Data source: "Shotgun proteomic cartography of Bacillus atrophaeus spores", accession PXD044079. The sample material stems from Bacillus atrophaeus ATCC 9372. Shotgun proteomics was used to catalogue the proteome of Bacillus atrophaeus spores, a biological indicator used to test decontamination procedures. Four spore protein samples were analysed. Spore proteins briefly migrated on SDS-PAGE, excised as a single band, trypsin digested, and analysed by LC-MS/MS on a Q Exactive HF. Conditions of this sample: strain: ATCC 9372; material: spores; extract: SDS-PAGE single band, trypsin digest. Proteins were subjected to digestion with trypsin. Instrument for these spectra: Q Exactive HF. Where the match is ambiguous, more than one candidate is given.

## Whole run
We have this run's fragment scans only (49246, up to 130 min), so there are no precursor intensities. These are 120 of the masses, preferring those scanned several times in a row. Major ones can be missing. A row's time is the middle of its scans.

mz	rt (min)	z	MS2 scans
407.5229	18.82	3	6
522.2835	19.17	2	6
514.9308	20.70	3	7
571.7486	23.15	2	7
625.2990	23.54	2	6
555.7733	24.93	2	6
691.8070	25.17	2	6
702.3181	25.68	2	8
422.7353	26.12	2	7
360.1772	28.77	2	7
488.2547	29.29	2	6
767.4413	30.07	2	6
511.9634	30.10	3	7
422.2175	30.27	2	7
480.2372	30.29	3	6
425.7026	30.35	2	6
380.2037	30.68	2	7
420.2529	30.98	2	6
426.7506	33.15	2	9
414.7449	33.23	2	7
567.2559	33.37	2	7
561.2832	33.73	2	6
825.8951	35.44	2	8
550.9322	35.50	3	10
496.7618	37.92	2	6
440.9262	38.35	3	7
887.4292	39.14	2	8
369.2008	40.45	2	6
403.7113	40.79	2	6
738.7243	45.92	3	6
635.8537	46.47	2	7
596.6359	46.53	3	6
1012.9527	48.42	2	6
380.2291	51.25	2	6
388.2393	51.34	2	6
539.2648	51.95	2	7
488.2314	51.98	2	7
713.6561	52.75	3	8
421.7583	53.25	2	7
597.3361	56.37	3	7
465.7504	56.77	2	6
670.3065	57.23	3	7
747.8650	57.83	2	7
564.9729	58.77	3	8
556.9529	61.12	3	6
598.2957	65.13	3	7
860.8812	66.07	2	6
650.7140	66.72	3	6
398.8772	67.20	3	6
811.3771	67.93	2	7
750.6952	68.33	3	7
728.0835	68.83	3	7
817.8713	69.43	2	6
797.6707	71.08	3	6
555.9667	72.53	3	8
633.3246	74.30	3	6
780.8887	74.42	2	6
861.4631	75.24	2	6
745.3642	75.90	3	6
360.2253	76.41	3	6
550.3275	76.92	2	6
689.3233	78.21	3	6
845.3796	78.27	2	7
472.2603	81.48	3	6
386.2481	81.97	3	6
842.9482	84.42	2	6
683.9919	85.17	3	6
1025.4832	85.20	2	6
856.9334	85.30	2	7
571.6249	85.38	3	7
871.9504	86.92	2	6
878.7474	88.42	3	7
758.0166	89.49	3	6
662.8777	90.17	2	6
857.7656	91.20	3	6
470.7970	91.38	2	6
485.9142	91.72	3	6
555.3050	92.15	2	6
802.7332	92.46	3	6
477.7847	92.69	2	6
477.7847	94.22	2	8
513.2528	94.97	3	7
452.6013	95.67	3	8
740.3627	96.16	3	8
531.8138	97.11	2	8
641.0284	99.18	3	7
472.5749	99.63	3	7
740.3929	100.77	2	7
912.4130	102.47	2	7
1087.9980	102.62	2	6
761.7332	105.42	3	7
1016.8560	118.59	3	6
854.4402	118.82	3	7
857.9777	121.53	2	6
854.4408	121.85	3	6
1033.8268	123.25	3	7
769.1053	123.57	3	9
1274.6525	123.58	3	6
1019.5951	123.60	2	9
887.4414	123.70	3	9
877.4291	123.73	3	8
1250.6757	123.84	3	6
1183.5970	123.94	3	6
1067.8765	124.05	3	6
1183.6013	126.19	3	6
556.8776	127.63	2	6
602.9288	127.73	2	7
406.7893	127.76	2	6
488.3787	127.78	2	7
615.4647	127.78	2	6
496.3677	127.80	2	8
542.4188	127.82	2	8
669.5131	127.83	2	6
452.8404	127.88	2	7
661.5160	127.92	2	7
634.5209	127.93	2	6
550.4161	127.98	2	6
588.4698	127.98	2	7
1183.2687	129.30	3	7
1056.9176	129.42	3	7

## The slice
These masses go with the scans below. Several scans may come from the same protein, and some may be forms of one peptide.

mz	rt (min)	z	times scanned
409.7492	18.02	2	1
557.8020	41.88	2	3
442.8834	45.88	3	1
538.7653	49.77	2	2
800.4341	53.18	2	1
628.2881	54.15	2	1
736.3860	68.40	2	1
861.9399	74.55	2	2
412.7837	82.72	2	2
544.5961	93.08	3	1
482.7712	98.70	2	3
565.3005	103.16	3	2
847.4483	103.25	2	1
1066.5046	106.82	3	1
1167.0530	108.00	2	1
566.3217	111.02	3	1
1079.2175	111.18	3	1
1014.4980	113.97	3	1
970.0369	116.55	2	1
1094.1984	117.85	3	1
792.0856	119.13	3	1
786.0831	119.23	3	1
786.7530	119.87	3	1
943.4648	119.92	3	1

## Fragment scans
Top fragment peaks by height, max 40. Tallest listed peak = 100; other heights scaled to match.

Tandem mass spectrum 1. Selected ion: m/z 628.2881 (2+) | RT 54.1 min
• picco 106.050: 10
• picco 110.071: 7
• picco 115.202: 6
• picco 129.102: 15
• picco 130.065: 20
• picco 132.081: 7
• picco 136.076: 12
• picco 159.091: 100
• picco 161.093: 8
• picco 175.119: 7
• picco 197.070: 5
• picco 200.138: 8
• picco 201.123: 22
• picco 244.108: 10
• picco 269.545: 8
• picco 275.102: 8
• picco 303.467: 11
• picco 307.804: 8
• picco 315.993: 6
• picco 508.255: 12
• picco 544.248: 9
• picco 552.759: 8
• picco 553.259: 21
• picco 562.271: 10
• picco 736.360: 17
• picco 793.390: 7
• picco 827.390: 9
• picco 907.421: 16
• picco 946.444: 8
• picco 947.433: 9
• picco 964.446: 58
Peak labels: 106.050 is y1, 508.255 is b4, 736.360 is b6, 793.390 is b7, 907.421 is b8, 964.446 is b9, 946.444 is b9-H2O, 947.433 is b9-NH3, 161.093 is a2, 244.108 is internal GW, 136.076 is immonium Y, 159.091 is immonium W
Ranking:
1) STYRVEGNGWS (0.99)

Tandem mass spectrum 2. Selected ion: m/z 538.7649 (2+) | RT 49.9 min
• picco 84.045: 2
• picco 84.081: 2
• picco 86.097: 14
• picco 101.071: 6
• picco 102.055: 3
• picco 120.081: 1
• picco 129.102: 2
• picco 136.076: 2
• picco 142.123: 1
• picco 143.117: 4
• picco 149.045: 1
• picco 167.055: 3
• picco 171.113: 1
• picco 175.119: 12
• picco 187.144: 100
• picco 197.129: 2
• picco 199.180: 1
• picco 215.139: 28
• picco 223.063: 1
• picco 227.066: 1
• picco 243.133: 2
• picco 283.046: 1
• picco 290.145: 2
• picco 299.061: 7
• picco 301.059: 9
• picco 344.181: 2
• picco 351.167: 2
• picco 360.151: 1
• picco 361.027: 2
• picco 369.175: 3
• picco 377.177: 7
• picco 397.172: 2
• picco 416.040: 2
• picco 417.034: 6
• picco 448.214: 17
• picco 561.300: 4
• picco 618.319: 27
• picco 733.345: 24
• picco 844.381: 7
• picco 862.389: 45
Peak labels: 175.119 is y1, 290.145 is y2, 377.177 is y3, 448.214 is y4, 561.300 is y5, 618.319 is y6, 733.345 is y7, 862.389 is y8, 215.139 is b2, 344.181 is b3, 360.151 is y3-NH3, 844.381 is y8-H2O, 197.129 is b2-H2O, 187.144 is a2, 143.117 is internal GL-CO, 171.113 is internal GL, 243.133 is internal LE, 84.045 is immonium E-H2O, 86.097 is immonium L/I, 102.055 is immonium E
Ranking:
1) TLEDGLASDR (0.99)

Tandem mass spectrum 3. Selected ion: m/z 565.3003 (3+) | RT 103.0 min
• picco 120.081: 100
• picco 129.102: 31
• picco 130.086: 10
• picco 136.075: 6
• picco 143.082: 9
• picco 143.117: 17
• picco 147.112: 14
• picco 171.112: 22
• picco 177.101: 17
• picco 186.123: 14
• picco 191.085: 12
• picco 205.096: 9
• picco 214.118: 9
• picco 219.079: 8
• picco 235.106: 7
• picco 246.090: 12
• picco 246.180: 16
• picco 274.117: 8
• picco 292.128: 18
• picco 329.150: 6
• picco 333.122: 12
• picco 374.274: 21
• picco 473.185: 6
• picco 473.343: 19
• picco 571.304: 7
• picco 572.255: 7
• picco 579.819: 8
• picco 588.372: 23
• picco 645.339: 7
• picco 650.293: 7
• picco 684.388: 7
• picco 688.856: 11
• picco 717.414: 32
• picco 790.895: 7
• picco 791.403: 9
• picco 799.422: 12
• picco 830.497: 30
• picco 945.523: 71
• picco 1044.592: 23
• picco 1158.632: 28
Peak labels: 147.112 is y1, 246.180 is y2, 374.274 is y3, 473.343 is y4, 588.372 is y5, 717.414 is y6, 830.497 is y7, 945.523 is y8, 1044.592 is y9, 1158.632 is y10, 579.819 is y10++, 645.339 is y11++, 688.856 is y12++, 790.895 is y14++, 171.112 is b2, 650.293 is b6, 129.102 is y1-H2O, 130.086 is y1-NH3, 571.304 is y10-NH3++, 143.117 is a2, 177.101 is internal GF-CO, 186.123 is internal NV-CO, 191.085 is internal SM-CO, 205.096 is internal GF, 214.118 is internal NV, 219.079 is internal SM, 235.106 is internal FS, 246.090 is internal MN, 274.117 is internal GFS-H2O, 292.128 is internal GFS, 333.122 is internal SMN, 473.185 is internal DLED, 120.081 is immonium F, 791.403 is y14++ iso1
Ranking:
1) LGFSMNVDLEDVKVK (0.99)

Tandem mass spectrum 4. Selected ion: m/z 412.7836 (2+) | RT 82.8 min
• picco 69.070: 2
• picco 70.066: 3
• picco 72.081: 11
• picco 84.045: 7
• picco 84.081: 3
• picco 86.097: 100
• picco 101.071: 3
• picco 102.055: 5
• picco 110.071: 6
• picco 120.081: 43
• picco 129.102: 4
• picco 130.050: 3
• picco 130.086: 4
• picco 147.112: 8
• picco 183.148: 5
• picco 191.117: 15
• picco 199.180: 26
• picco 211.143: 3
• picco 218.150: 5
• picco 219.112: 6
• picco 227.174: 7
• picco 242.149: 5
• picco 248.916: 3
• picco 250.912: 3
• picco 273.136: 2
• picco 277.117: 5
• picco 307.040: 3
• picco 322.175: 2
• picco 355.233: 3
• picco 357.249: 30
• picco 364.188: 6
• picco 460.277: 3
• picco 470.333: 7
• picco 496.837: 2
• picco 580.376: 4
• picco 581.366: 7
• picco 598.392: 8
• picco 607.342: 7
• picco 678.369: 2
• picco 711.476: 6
Peak labels: 147.112 is y1, 357.249 is y3, 470.333 is y4, 598.392 is y5, 711.476 is y6, 227.174 is b2, 355.233 is b3, 129.102 is y1-H2O, 130.086 is y1-NH3, 581.366 is y5-NH3, 199.180 is a2, 183.148 is internal LP-CO, 211.143 is internal LP, 242.149 is internal LQ, 70.066 is immonium P, 84.045 is immonium Q-NH3, 84.081 is immonium K-NH3, 86.097 is immonium L/I, 101.071 is immonium Q
Ranking:
1) ILQLPIK (0.99)

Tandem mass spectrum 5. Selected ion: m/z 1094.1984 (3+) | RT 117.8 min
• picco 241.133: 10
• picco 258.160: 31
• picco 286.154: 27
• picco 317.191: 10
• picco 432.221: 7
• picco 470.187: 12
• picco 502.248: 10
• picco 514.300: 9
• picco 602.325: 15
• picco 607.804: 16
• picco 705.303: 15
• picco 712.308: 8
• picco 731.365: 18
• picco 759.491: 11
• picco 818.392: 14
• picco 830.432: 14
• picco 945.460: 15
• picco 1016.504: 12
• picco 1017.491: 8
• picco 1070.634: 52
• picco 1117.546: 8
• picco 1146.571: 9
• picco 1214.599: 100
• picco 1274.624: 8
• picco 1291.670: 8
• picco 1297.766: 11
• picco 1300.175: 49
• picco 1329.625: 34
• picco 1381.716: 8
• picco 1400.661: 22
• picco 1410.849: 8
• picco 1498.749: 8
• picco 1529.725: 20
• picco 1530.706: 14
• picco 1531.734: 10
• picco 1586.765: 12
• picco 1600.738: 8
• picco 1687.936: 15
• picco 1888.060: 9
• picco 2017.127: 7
Peak labels: 317.191 is y3, 432.221 is y4, 602.325 is y6, 731.365 is y7, 830.432 is y8, 945.460 is y9, 1016.504 is y10, 1117.546 is y11, 1214.599 is y12, 607.804 is y12++, 1329.625 is y13, 1400.661 is y14, 1529.725 is y15, 1600.738 is y16, 705.303 is b6, 818.392 is b7, 1146.571 is b10, 1274.624 is b11
Ranking:
1) SPYEEVLKEAQSLGFAEADPTADVEGLDAAR via the M+2 peak (0.99)

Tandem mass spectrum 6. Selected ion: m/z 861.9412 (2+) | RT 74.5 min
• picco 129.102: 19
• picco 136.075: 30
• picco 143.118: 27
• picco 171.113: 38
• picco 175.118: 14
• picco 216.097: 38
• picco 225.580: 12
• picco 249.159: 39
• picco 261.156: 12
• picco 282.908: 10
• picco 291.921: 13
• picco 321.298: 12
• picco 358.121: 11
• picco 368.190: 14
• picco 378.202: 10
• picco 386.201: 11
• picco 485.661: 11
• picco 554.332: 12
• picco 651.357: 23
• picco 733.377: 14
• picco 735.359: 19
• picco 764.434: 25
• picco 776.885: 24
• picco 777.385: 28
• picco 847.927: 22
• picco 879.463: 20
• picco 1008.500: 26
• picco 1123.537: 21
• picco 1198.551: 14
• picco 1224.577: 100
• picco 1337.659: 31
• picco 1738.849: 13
Peak labels: 175.118 is y1, 651.357 is y5, 764.434 is y6, 879.463 is y7, 1008.500 is y8, 1123.537 is y9, 1224.577 is y10, 1337.659 is y11, 733.377 is y12++, 776.885 is y13++, 171.113 is b2, 386.201 is b4, 368.190 is b4-H2O, 143.118 is a2, 216.097 is internal SQ, 777.385 is y13++ iso1
Ranking:
1) GISQITDEDINFSKR (0.90)

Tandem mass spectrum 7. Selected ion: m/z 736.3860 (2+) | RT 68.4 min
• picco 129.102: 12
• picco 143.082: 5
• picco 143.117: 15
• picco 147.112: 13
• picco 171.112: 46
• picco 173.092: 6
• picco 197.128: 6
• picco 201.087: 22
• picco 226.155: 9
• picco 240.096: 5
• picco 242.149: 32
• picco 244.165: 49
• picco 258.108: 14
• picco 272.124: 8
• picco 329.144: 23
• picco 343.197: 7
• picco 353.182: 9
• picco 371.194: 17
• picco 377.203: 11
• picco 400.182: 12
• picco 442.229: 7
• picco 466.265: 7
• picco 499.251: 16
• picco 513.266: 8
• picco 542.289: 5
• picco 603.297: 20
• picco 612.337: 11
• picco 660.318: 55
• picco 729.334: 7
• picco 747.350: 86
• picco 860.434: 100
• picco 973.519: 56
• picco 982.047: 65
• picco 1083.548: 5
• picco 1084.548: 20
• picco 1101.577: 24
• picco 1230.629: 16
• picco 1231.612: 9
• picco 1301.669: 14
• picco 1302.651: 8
Peak labels: 147.112 is y1, 377.203 is y3, 603.297 is y5, 660.318 is y6, 747.350 is y7, 860.434 is y8, 973.519 is y9, 1101.577 is y10, 1230.629 is y11, 171.112 is b2, 242.149 is b3, 371.194 is b4, 499.251 is b5, 612.337 is b6, 129.102 is y1-H2O, 729.334 is y7-H2O, 1084.548 is y10-NH3, 542.289 is y10-H2O++, 353.182 is b4-H2O, 143.117 is a2, 343.197 is a4, 143.082 is internal AA, 173.092 is internal AE-CO, 201.087 is internal AE, 240.096 is internal EQ-H2O, 258.108 is internal EQ, 272.124 is internal AAE, 329.144 is internal AEQ, 400.182 is internal AAEQ, 442.229 is internal AEQI
Ranking:
1) VAAEQILSGPETEK (0.99)

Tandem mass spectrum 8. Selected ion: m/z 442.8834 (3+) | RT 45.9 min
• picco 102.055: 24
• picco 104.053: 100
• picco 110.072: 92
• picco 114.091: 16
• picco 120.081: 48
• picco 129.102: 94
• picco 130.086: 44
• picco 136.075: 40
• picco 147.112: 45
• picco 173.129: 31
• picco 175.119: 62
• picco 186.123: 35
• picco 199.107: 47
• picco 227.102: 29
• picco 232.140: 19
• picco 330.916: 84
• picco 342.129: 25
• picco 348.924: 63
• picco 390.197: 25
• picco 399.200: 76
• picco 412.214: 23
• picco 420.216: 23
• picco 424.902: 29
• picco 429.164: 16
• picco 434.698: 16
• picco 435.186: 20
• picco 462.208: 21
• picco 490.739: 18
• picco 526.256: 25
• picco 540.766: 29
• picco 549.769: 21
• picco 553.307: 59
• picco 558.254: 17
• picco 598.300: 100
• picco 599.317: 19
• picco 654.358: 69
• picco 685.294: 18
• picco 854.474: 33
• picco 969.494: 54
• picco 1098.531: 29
Peak labels: 175.119 is y1, 553.307 is y4, 654.358 is y5, 854.474 is y7, 969.494 is y8, 1098.531 is y9, 549.769 is y9++, 598.300 is y10++, 399.200 is y10+++, 540.766 is y9-H2O++, 342.129 is internal PED, 102.055 is immonium E, 104.053 is immonium M, 136.075 is immonium Y
Ranking:
1) MPEDSLTSYKR (0.99)

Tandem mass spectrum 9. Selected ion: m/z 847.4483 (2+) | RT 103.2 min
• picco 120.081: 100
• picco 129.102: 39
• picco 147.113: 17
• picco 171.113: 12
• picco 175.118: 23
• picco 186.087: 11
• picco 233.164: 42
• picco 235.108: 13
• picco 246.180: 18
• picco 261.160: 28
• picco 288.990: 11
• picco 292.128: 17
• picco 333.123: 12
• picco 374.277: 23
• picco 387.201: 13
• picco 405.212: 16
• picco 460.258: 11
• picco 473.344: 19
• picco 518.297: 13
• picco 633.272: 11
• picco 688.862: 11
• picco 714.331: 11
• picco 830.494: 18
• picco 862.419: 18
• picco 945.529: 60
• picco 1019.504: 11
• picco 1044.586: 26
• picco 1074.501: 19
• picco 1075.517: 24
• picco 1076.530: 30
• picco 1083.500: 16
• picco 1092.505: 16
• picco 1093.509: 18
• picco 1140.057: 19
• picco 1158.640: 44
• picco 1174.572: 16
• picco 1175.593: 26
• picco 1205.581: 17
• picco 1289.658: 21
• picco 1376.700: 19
Same neutral mass as scan 3, in a different charge state and at about the same time. Shared peaks include that scan's y2, y3, y4, y7, y8, y9, y10 and y12++.
Peak labels: 147.113 is y1, 246.180 is y2, 374.277 is y3, 473.344 is y4, 830.494 is y7, 945.529 is y8, 1044.586 is y9, 1158.640 is y10, 1289.658 is y11, 1376.700 is y12, 688.862 is y12++, 171.113 is b2, 405.212 is b4, 129.102 is y1-H2O, 387.201 is b4-H2O, 633.272 is b6-NH3, 235.108 is internal FS, 292.128 is internal GFS, 333.123 is internal SMN, 120.081 is immonium F
Ranking:
1) LGFSMNVDLEDVKVK (0.99)

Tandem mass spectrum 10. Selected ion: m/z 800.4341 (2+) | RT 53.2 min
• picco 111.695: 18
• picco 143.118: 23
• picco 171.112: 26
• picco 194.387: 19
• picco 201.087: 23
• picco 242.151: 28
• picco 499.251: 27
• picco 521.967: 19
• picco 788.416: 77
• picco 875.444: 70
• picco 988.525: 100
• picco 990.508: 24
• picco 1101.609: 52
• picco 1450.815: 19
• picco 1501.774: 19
Against scan 7, the neutral mass is about 128.10 Da heavier. The peaks in common include scan 7's b2, b3 and b5. Moved by the same mass: that scan's y6 to 788.416 (y7 here), y7 to 875.444 (y8 here), y8 to 988.525 (y9 here), y9 to 1101.609 (y10 here).
Peak labels: 788.416 is y7, 875.444 is y8, 988.525 is y9, 1101.609 is y10, 171.112 is b2, 242.151 is b3, 499.251 is b5, 143.118 is a2, 201.087 is internal AE
Ranking:
1) VAAEQILSGPETEKK (0.90)

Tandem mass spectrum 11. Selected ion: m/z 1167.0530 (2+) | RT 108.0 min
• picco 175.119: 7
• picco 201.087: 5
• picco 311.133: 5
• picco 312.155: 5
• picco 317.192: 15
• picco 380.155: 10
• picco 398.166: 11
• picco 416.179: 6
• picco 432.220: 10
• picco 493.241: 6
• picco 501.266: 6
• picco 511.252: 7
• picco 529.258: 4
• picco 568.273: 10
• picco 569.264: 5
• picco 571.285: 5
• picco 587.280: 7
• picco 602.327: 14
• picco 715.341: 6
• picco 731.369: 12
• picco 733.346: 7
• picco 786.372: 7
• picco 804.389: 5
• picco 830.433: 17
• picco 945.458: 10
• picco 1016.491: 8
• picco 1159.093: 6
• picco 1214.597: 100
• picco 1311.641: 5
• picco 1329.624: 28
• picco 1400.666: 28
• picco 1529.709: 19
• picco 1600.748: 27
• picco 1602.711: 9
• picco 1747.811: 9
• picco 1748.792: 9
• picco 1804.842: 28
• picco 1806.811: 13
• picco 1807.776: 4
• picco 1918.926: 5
Peak labels: 175.119 is y1, 317.192 is y3, 432.220 is y4, 602.327 is y6, 731.369 is y7, 830.433 is y8, 945.458 is y9, 1016.491 is y10, 1214.597 is y12, 1329.624 is y13, 1400.666 is y14, 1529.709 is y15, 1600.748 is y16, 1747.811 is y17, 1804.842 is y18, 201.087 is b2, 416.179 is b4, 529.258 is b5, 733.346 is b7, 804.389 is b8, 1602.711 is b16, 311.133 is b3-H2O, 398.166 is b4-H2O, 511.252 is b5-H2O, 568.273 is b6-H2O, 569.264 is b6-NH3, 715.341 is b7-H2O, 786.372 is b8-H2O, 501.266 is a5
Ranking:
1) EAQSLGFAEADPTADVEGLDAAR (0.99)

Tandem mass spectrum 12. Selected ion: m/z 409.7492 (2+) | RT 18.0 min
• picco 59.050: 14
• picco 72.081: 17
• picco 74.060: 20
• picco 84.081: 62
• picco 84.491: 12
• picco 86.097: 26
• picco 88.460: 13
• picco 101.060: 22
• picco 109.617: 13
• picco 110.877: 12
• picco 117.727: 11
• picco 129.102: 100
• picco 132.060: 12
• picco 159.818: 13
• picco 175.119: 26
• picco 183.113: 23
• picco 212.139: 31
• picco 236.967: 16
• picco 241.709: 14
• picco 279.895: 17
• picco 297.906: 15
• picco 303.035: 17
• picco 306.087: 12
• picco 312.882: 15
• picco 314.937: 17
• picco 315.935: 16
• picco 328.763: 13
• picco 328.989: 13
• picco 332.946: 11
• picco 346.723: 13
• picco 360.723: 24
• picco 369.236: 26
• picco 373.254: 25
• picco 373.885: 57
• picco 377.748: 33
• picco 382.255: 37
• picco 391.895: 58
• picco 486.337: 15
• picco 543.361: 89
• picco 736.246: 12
Peak labels: 175.119 is y1, 543.361 is y5, 212.139 is b2-CH4SO, 377.748 is parent-CH4SO++, 84.081 is immonium K-NH3, 86.097 is immonium L/I
Ranking:
1) KM[Oxidation]AILAR (0.65)
2) M[Oxidation]KGIVVR (0.20)
3) other (0.15)
Different peptides fit this precursor.

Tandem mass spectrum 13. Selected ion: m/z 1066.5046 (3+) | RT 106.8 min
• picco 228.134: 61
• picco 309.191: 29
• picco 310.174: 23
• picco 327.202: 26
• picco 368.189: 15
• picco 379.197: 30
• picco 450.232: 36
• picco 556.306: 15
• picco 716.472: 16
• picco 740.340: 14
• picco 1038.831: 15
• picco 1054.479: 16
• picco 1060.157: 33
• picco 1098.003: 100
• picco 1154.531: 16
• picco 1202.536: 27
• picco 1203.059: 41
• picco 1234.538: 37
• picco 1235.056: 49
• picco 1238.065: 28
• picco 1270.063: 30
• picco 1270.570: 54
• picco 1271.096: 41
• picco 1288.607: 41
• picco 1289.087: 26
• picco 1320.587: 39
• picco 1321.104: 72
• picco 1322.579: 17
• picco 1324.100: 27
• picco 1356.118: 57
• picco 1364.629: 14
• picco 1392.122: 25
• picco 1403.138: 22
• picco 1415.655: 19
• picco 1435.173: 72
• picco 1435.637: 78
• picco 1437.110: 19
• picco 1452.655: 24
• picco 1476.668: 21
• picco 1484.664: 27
Peak labels: -
Ranking: not identified

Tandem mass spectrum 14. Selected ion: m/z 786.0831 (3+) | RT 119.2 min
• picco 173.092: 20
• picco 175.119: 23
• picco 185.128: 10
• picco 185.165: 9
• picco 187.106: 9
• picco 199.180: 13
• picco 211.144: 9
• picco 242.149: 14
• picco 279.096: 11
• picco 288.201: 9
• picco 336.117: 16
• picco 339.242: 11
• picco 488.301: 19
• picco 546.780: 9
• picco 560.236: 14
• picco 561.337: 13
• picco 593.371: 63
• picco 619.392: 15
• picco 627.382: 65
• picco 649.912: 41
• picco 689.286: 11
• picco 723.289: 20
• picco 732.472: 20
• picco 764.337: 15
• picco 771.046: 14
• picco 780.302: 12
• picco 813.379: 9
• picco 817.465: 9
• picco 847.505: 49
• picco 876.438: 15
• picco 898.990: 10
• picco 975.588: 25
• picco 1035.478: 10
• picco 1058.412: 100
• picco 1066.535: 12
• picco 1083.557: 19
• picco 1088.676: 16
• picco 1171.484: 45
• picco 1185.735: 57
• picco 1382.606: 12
Peak labels: 175.119 is y1, 619.392 is y5, 732.472 is y6, 847.505 is y7, 975.588 is y8, 488.301 is y8++, 1088.676 is y9, 1185.735 is y10, 593.371 is y10++, 649.912 is y11++, 817.465 is y14++, 898.990 is y15++, 336.117 is b3, 560.236 is b5, 723.289 is b6, 1058.412 is b9, 1171.484 is b10, 185.128 is internal IA, 211.144 is internal LP, 279.096 is internal YD
Ranking:
1) M[Oxidation]TSE[Dehydrated]LYGYDLPLKDIALIFR (0.55)
2) M[Oxidation]TS[Dehydrated]ELYGYDLPLKDIALIFR (0.15)
3) M[Oxidation]T[Dehydrated]SELYGYDLPLKDIALIFR (0.15)
Localization is not certain.

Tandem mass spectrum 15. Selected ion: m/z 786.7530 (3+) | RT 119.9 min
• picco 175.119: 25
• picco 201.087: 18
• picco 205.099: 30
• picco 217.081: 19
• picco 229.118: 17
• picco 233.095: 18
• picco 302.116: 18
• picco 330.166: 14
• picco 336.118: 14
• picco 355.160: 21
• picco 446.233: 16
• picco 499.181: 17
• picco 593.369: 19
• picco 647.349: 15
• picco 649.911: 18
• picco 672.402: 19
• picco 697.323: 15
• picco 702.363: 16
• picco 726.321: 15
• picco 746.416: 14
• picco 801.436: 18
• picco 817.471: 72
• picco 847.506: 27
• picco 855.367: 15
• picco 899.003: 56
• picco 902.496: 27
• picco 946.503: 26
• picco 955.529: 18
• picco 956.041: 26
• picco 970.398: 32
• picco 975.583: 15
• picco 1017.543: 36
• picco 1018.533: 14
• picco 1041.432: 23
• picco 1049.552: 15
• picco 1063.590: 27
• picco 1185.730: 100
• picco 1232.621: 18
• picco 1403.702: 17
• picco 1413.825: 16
Peak labels: 175.119 is y1, 847.506 is y7, 975.583 is y8, 1185.730 is y10, 593.369 is y10++, 649.911 is y11++, 1413.825 is y12, 817.471 is y14++, 899.003 is y15++, 955.529 is y16++, 1063.590 is y18++, 233.095 is b2, 302.116 is b3-H2O, 205.099 is a2, 217.081 is internal SE, 330.166 is internal SEL, 336.118 is internal GYD, 499.181 is internal YGYD
Ranking:
1) MTSELYGYDLPLKDIALIFR (0.99)
Likely also present: IDLSQAEAVMDLIR (2+, m/z 787.42): 229.118 is b2, 647.349 is y5, 746.416 is y6, 946.503 is y8, 1017.543 is y9, 1232.621 is y11

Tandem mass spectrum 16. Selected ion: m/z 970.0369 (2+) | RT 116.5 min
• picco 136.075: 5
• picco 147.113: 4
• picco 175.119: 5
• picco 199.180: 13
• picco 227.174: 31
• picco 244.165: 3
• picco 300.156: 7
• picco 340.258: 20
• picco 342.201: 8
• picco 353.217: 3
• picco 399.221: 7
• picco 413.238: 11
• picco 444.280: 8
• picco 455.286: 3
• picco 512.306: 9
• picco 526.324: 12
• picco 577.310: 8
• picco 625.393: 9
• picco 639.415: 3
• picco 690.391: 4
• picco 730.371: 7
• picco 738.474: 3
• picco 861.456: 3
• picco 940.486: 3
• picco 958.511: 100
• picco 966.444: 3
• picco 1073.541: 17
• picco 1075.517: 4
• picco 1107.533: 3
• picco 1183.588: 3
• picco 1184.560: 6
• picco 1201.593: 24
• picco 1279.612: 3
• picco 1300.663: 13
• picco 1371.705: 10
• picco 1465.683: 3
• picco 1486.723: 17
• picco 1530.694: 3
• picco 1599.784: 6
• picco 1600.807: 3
Peak labels: 175.119 is y1, 577.310 is y5, 690.391 is y6, 861.456 is y8, 958.511 is y9, 1073.541 is y10, 1201.593 is y11, 1300.663 is y12, 1371.705 is y13, 1486.723 is y14, 227.174 is b2, 340.258 is b3, 738.474 is b7, 1183.588 is y11-H2O, 1184.560 is y11-NH3, 199.180 is a2, 300.156 is internal IDA, 342.201 is internal LID, 399.221 is internal IDAV, 413.238 is internal LIDA, 455.286 is internal LLID
Ranking:
1) LLLIDAVQDPGNLGTMIR (0.99)

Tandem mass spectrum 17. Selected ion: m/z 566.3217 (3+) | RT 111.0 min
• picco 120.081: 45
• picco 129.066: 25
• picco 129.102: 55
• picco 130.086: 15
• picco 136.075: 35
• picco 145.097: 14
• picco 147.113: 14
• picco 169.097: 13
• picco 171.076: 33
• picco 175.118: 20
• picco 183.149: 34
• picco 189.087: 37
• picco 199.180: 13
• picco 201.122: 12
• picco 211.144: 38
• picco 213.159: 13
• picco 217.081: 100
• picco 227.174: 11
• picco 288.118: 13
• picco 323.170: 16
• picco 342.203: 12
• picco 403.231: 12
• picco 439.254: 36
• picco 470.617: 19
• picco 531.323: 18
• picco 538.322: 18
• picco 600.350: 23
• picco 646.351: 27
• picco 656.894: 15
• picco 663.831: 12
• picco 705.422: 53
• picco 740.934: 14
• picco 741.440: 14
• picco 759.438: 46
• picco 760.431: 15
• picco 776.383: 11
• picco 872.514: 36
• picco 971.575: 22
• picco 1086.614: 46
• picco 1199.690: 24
Peak labels: 147.113 is y1, 403.231 is y4, 531.323 is y5, 646.351 is y6, 759.438 is y7, 872.514 is y8, 971.575 is y9, 1086.614 is y10, 1199.690 is y11, 600.350 is y11++, 656.894 is y12++, 705.422 is y13++, 470.617 is y13+++, 740.934 is y14++, 217.081 is b2, 288.118 is b3, 129.102 is y1-H2O, 130.086 is y1-NH3, 189.087 is a2, 129.066 is internal AG, 169.097 is internal AP, 183.149 is internal PL-CO, 199.180 is internal LI-CO, 211.144 is internal PL, 213.159 is internal VI, 227.174 is internal LI, 342.203 is internal LID, 439.254 is internal PLID, 538.322 is internal PLIDV, 741.440 is y14++ iso1
Ranking:
1) TDAPLIDVILDKAGQK (0.99)

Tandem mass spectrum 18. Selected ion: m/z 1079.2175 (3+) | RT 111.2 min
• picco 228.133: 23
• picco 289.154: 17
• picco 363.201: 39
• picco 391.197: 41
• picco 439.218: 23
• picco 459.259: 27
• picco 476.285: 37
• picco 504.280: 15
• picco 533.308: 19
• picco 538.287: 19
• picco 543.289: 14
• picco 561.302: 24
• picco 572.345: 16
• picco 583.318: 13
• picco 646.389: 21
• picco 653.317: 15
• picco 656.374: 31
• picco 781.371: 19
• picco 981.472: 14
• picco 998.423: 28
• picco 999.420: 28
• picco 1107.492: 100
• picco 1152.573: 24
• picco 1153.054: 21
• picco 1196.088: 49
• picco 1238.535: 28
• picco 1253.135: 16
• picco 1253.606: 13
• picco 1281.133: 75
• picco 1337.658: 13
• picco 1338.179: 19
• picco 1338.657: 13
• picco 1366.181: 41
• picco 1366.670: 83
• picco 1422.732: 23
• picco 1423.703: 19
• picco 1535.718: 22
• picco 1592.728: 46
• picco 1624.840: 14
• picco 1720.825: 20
Peak labels: 439.218 is y3, 538.287 is y4, 653.317 is y5, 781.371 is y6, 1107.492 is y10, 1238.535 is y11, 1535.718 is y14, 1592.728 is y15, 1720.825 is y16, 981.472 is y19++, 1152.573 is y23++, 1196.088 is y24++, 1281.133 is y26++, 1337.658 is y27++, 1366.181 is y28++, 1422.732 is y29++, 228.133 is b3, 391.197 is b4, 504.280 is b5, 561.302 is b6, 543.289 is b6-H2O, 656.374 is b7-H2O, 363.201 is a4, 476.285 is a5, 533.308 is a6
Ranking:
1) GIGYLGIGISGGEVGALKGPSIMPGGDQDVYEK via the M+1 peak (0.99)

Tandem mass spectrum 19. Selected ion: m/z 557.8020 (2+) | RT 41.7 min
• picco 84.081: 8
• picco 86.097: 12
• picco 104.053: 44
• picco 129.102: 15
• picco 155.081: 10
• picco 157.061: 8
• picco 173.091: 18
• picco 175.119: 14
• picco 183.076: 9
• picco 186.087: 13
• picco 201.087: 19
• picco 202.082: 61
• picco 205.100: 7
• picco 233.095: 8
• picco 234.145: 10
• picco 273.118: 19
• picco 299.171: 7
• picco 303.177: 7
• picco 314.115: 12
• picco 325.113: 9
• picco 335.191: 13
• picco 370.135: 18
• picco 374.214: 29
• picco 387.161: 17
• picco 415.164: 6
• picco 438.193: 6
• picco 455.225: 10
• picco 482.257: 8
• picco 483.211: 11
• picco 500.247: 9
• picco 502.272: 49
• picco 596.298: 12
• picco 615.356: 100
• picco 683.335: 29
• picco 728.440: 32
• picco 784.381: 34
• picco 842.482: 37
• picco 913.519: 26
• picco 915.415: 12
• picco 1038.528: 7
Peak labels: 175.119 is y1, 303.177 is y2, 374.214 is y3, 502.272 is y4, 615.356 is y5, 728.440 is y6, 842.482 is y7, 913.519 is y8, 202.082 is b2, 273.118 is b3, 387.161 is b4, 500.247 is b5, 370.135 is b4-NH3, 596.298 is b6-NH3, 186.087 is internal NA, 299.171 is internal ANI, 86.097 is immonium L/I
Ranking:
1) SNANILQAQR (0.99)
Likely also present: EAMTSNFTSK (2+, m/z 558.26): 201.087 is b2, 234.145 is y2, 335.191 is y3, 482.257 is y4, 683.335 is y6, 784.381 is y7, 915.415 is y8

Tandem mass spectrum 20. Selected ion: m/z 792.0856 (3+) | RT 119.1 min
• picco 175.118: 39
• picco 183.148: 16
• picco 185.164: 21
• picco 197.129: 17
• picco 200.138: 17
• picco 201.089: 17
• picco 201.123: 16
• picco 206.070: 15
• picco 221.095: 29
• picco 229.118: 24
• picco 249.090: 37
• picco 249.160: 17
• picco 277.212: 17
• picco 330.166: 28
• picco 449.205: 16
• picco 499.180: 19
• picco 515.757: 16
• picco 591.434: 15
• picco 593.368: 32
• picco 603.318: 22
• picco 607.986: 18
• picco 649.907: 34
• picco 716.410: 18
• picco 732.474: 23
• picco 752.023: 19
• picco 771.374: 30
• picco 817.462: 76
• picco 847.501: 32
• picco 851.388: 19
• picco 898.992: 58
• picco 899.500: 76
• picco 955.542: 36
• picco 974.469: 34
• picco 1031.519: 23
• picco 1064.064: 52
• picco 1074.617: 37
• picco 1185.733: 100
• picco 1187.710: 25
Compared with scan 15, the neutral mass is about 16.00 Da heavier. Shared peaks include that scan's y1, y7, y10, y10++, y11++, y14++, y15++ and y16++. Shifted by that mass: scan 15's b2 to 249.090.
Peak labels: 175.118 is y1, 732.474 is y6, 847.501 is y7, 1185.733 is y10, 593.368 is y10++, 649.907 is y11++, 817.462 is y14++, 898.992 is y15++, 955.542 is y16++, 249.090 is b2, 221.095 is a2, 201.123 is internal DL-CO, 229.118 is internal DL, 330.166 is internal SEL, 449.205 is internal GYDL, 499.180 is internal YGYD, 899.500 is y15++ iso1
Ranking:
1) M[Oxidation]TSELYGYDLPLKDIALIFR (0.90)

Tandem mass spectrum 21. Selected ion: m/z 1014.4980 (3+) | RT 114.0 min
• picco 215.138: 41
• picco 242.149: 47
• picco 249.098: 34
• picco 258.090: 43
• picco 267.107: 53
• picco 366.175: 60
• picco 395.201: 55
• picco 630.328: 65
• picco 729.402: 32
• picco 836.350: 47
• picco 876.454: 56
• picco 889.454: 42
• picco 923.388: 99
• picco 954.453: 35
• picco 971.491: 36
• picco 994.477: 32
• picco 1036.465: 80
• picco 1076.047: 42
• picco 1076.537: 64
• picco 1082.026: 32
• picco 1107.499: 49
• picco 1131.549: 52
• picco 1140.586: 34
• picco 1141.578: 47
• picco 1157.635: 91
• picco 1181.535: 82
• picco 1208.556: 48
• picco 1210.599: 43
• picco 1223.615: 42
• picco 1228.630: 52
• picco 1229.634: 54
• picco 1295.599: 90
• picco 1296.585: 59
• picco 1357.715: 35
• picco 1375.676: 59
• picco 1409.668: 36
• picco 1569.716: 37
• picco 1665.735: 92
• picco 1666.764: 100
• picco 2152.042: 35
Peak labels: 395.201 is y3, 836.350 is y6, 923.388 is y7, 1036.465 is y8, 1107.499 is y9, 1208.556 is y10, 1295.599 is y11, 1665.735 is y14, 971.491 is b9, 1141.578 is b11, 1228.630 is b12, 1375.676 is b13, 954.453 is b9-NH3, 1210.599 is b12-H2O, 994.477 is b19-NH3++, 242.149 is internal AGI, 1229.634 is b12 iso1
Ranking:
1) KVVC[Carbamidomethyl]EGINAGISFPC[Carbamidomethyl]LSTALSYYDGYR via the M+1 peak (0.90)

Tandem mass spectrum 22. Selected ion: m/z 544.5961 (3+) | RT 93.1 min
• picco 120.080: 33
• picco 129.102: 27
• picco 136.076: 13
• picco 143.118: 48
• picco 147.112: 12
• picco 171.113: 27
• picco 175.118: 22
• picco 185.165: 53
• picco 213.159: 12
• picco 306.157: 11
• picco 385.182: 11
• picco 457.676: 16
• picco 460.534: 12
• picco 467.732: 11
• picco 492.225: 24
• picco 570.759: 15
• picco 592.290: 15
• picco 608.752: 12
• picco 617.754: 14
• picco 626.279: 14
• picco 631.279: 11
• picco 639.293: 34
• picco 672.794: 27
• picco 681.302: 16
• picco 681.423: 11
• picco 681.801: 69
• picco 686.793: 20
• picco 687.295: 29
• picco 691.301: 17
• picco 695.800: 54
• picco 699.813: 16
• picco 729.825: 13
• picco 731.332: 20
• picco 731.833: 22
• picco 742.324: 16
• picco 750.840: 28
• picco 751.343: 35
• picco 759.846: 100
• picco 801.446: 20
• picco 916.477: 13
Peak labels: 147.112 is y1, 631.279 is y11++, 681.801 is y12++, 731.332 is y13++, 759.846 is y14++, 171.113 is b2, 129.102 is y1-H2O, 672.794 is y12-H2O++, 750.840 is y14-H2O++, 143.118 is a2, 120.080 is immonium F, 731.833 is y13++ iso1, 751.343 is y14-H2O++ iso1
Ranking:
1) LGVTGNSFVAPQFEK + a calcium ion in place of two protons (+37.947 Da) (site open) (0.35)
2) other (0.65)

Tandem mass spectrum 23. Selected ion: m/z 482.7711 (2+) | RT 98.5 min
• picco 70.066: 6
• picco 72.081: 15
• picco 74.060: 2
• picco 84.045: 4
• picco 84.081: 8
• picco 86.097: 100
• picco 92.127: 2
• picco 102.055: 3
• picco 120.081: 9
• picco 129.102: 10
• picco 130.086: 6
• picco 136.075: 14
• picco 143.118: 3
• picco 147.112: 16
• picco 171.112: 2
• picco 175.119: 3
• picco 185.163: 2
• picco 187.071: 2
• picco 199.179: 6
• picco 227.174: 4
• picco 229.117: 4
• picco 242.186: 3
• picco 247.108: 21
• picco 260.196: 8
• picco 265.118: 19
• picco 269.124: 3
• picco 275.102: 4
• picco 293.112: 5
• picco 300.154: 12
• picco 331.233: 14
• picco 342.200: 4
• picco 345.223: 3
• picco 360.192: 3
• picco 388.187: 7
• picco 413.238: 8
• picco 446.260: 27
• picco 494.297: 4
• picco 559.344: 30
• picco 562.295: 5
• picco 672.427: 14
Peak labels: 147.112 is y1, 260.196 is y2, 331.233 is y3, 446.260 is y4, 559.344 is y5, 672.427 is y6, 293.112 is b2, 129.102 is y1-H2O, 130.086 is y1-NH3, 242.186 is y2-H2O, 275.102 is b2-H2O, 388.187 is b3-H2O, 102.055 is a1, 265.118 is a2, 187.071 is internal DA, 199.179 is internal LL-CO, 227.174 is internal LL, 229.117 is internal LD, 300.154 is internal LDA, 342.200 is internal LLD, 413.238 is internal LLDA, 84.045 is immonium E-H2O, 84.081 is immonium K-NH3, 86.097 is immonium L/I, 136.075 is immonium Y
Ranking:
1) EYLLDALK (0.99)

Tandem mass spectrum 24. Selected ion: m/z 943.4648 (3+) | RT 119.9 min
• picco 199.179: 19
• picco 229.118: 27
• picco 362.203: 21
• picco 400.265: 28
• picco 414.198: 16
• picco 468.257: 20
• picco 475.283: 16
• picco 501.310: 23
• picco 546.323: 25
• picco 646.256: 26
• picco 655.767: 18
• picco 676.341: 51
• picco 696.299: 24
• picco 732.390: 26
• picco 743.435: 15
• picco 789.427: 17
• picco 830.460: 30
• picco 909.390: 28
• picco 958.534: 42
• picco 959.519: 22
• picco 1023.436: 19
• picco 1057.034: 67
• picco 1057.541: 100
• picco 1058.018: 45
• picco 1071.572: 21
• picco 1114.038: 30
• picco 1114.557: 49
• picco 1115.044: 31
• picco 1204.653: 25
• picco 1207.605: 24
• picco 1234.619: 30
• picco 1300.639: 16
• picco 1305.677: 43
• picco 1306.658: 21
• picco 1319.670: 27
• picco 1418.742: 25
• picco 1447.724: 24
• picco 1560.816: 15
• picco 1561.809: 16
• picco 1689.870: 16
Peak labels: 400.265 is y3, 501.310 is y4, 743.435 is y6, 830.460 is y7, 958.534 is y8, 1204.653 is y10, 1319.670 is y11, 1560.816 is y13, 1689.870 is y14, 1057.034 is y17++, 1114.557 is y18++, 1207.605 is y20++, 229.118 is b2, 414.198 is b4, 1057.541 is y17++ iso1, 1561.809 is y13 iso1
Ranking:
1) LDGQSVN[Deamidated]PYYELQDFVQSLETPRK via the M+1 peak (0.85)
2) other (0.15)

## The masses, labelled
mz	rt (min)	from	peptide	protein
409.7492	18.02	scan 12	KM[Oxidation]AILAR (uncertain)	Homoserine dehydrogenase (A0ABM5M0Z4), if the peptide is right
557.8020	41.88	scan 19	SNANILQAQR	6-phosphogluconate dehydrogenase, decarboxylating (A0ABN3ZG45)
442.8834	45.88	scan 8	MPEDSLTSYKR	RNA methylase (A0ABN3ZEY7)
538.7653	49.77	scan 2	TLEDGLASDR	Homoserine dehydrogenase (A0ABM5M0Z4)
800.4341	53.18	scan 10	VAAEQILSGPETEKK	6-phosphogluconate dehydrogenase, decarboxylating (A0ABN3ZG45)
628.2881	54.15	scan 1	STYRVEGNGWS	Homoserine dehydrogenase (A0ABM5M0Z4)
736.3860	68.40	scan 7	VAAEQILSGPETEK	6-phosphogluconate dehydrogenase, decarboxylating (A0ABN3ZG45)
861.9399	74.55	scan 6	GISQITDEDINFSKR	Homoserine dehydrogenase (A0ABM5M0Z4)
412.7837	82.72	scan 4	ILQLPIK	Homoserine dehydrogenase (A0ABM5M0Z4)
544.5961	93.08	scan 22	LGVTGNSFVAPQFEK, carrying a calcium ion in place of two protons (+37.947 Da) at an undetermined site (only a guess)	Homoserine dehydrogenase (A0ABM5M0Z4), if the peptide is right
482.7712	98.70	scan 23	EYLLDALK	Homoserine dehydrogenase (A0ABM5M0Z4)
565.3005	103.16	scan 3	LGFSMNVDLEDVKVK	Homoserine dehydrogenase (A0ABM5M0Z4)
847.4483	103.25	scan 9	LGFSMNVDLEDVKVK	Homoserine dehydrogenase (A0ABM5M0Z4)
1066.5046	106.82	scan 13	not assigned	-
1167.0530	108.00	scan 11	EAQSLGFAEADPTADVEGLDAAR	Homoserine dehydrogenase (A0ABM5M0Z4)
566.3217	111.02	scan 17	TDAPLIDVILDKAGQK	6-phosphogluconate dehydrogenase, decarboxylating (A0ABN3ZG45)
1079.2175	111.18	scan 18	GIGYLGIGISGGEVGALKGPSIMPGGDQDVYEK via the M+1 peak	6-phosphogluconate dehydrogenase, decarboxylating (A0ABN3ZG45)
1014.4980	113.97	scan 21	KVVC[Carbamidomethyl]EGINAGISFPC[Carbamidomethyl]LSTALSYYDGYR via the M+1 peak	6-phosphogluconate dehydrogenase, decarboxylating (A0ABN3ZG45)
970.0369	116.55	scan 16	LLLIDAVQDPGNLGTMIR	RNA methylase (A0ABN3ZEY7)
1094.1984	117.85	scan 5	SPYEEVLKEAQSLGFAEADPTADVEGLDAAR via the M+2 peak	Homoserine dehydrogenase (A0ABM5M0Z4)
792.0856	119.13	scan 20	M[Oxidation]TSELYGYDLPLKDIALIFR	6-phosphogluconate dehydrogenase, decarboxylating (A0ABN3ZG45)
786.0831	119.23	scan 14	M[Oxidation]TSE[Dehydrated]LYGYDLPLKDIALIFR (site uncertain)	6-phosphogluconate dehydrogenase, decarboxylating (A0ABN3ZG45)
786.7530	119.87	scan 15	MTSELYGYDLPLKDIALIFR	6-phosphogluconate dehydrogenase, decarboxylating (A0ABN3ZG45)
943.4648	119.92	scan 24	LDGQSVN[Deamidated]PYYELQDFVQSLETPRK via the M+1 peak	6-phosphogluconate dehydrogenase, decarboxylating (A0ABN3ZG45)

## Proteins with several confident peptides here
- Scans 1, 2, 3, 4, 5, 6, 9, 11 and 23: 8 peptides of Homoserine dehydrogenase (BATR1942_13955, A0ABM5M0Z4). These scans cover residues 88-95, 141-150, 174-204, 212-241, 379-385 and 423-433 of its 433 residues. Scans 12 and 22 may belong here too.
- Scans 7, 10, 14, 15, 17, 18, 19, 20, 21 and 24: 8 peptides of 6-phosphogluconate dehydrogenase, decarboxylating (BATR1942_18025, A0ABN3ZG45). These scans cover residues 45-68, 118-150, 244-259, 296-310, 342-361, 406-432 and 436-445 of its 467 residues.
- Scans 8 and 16: 2 peptides of RNA methylase (BATR1942_12085, A0ABN3ZEY7). These scans cover residues 95-123 of its 248 residues.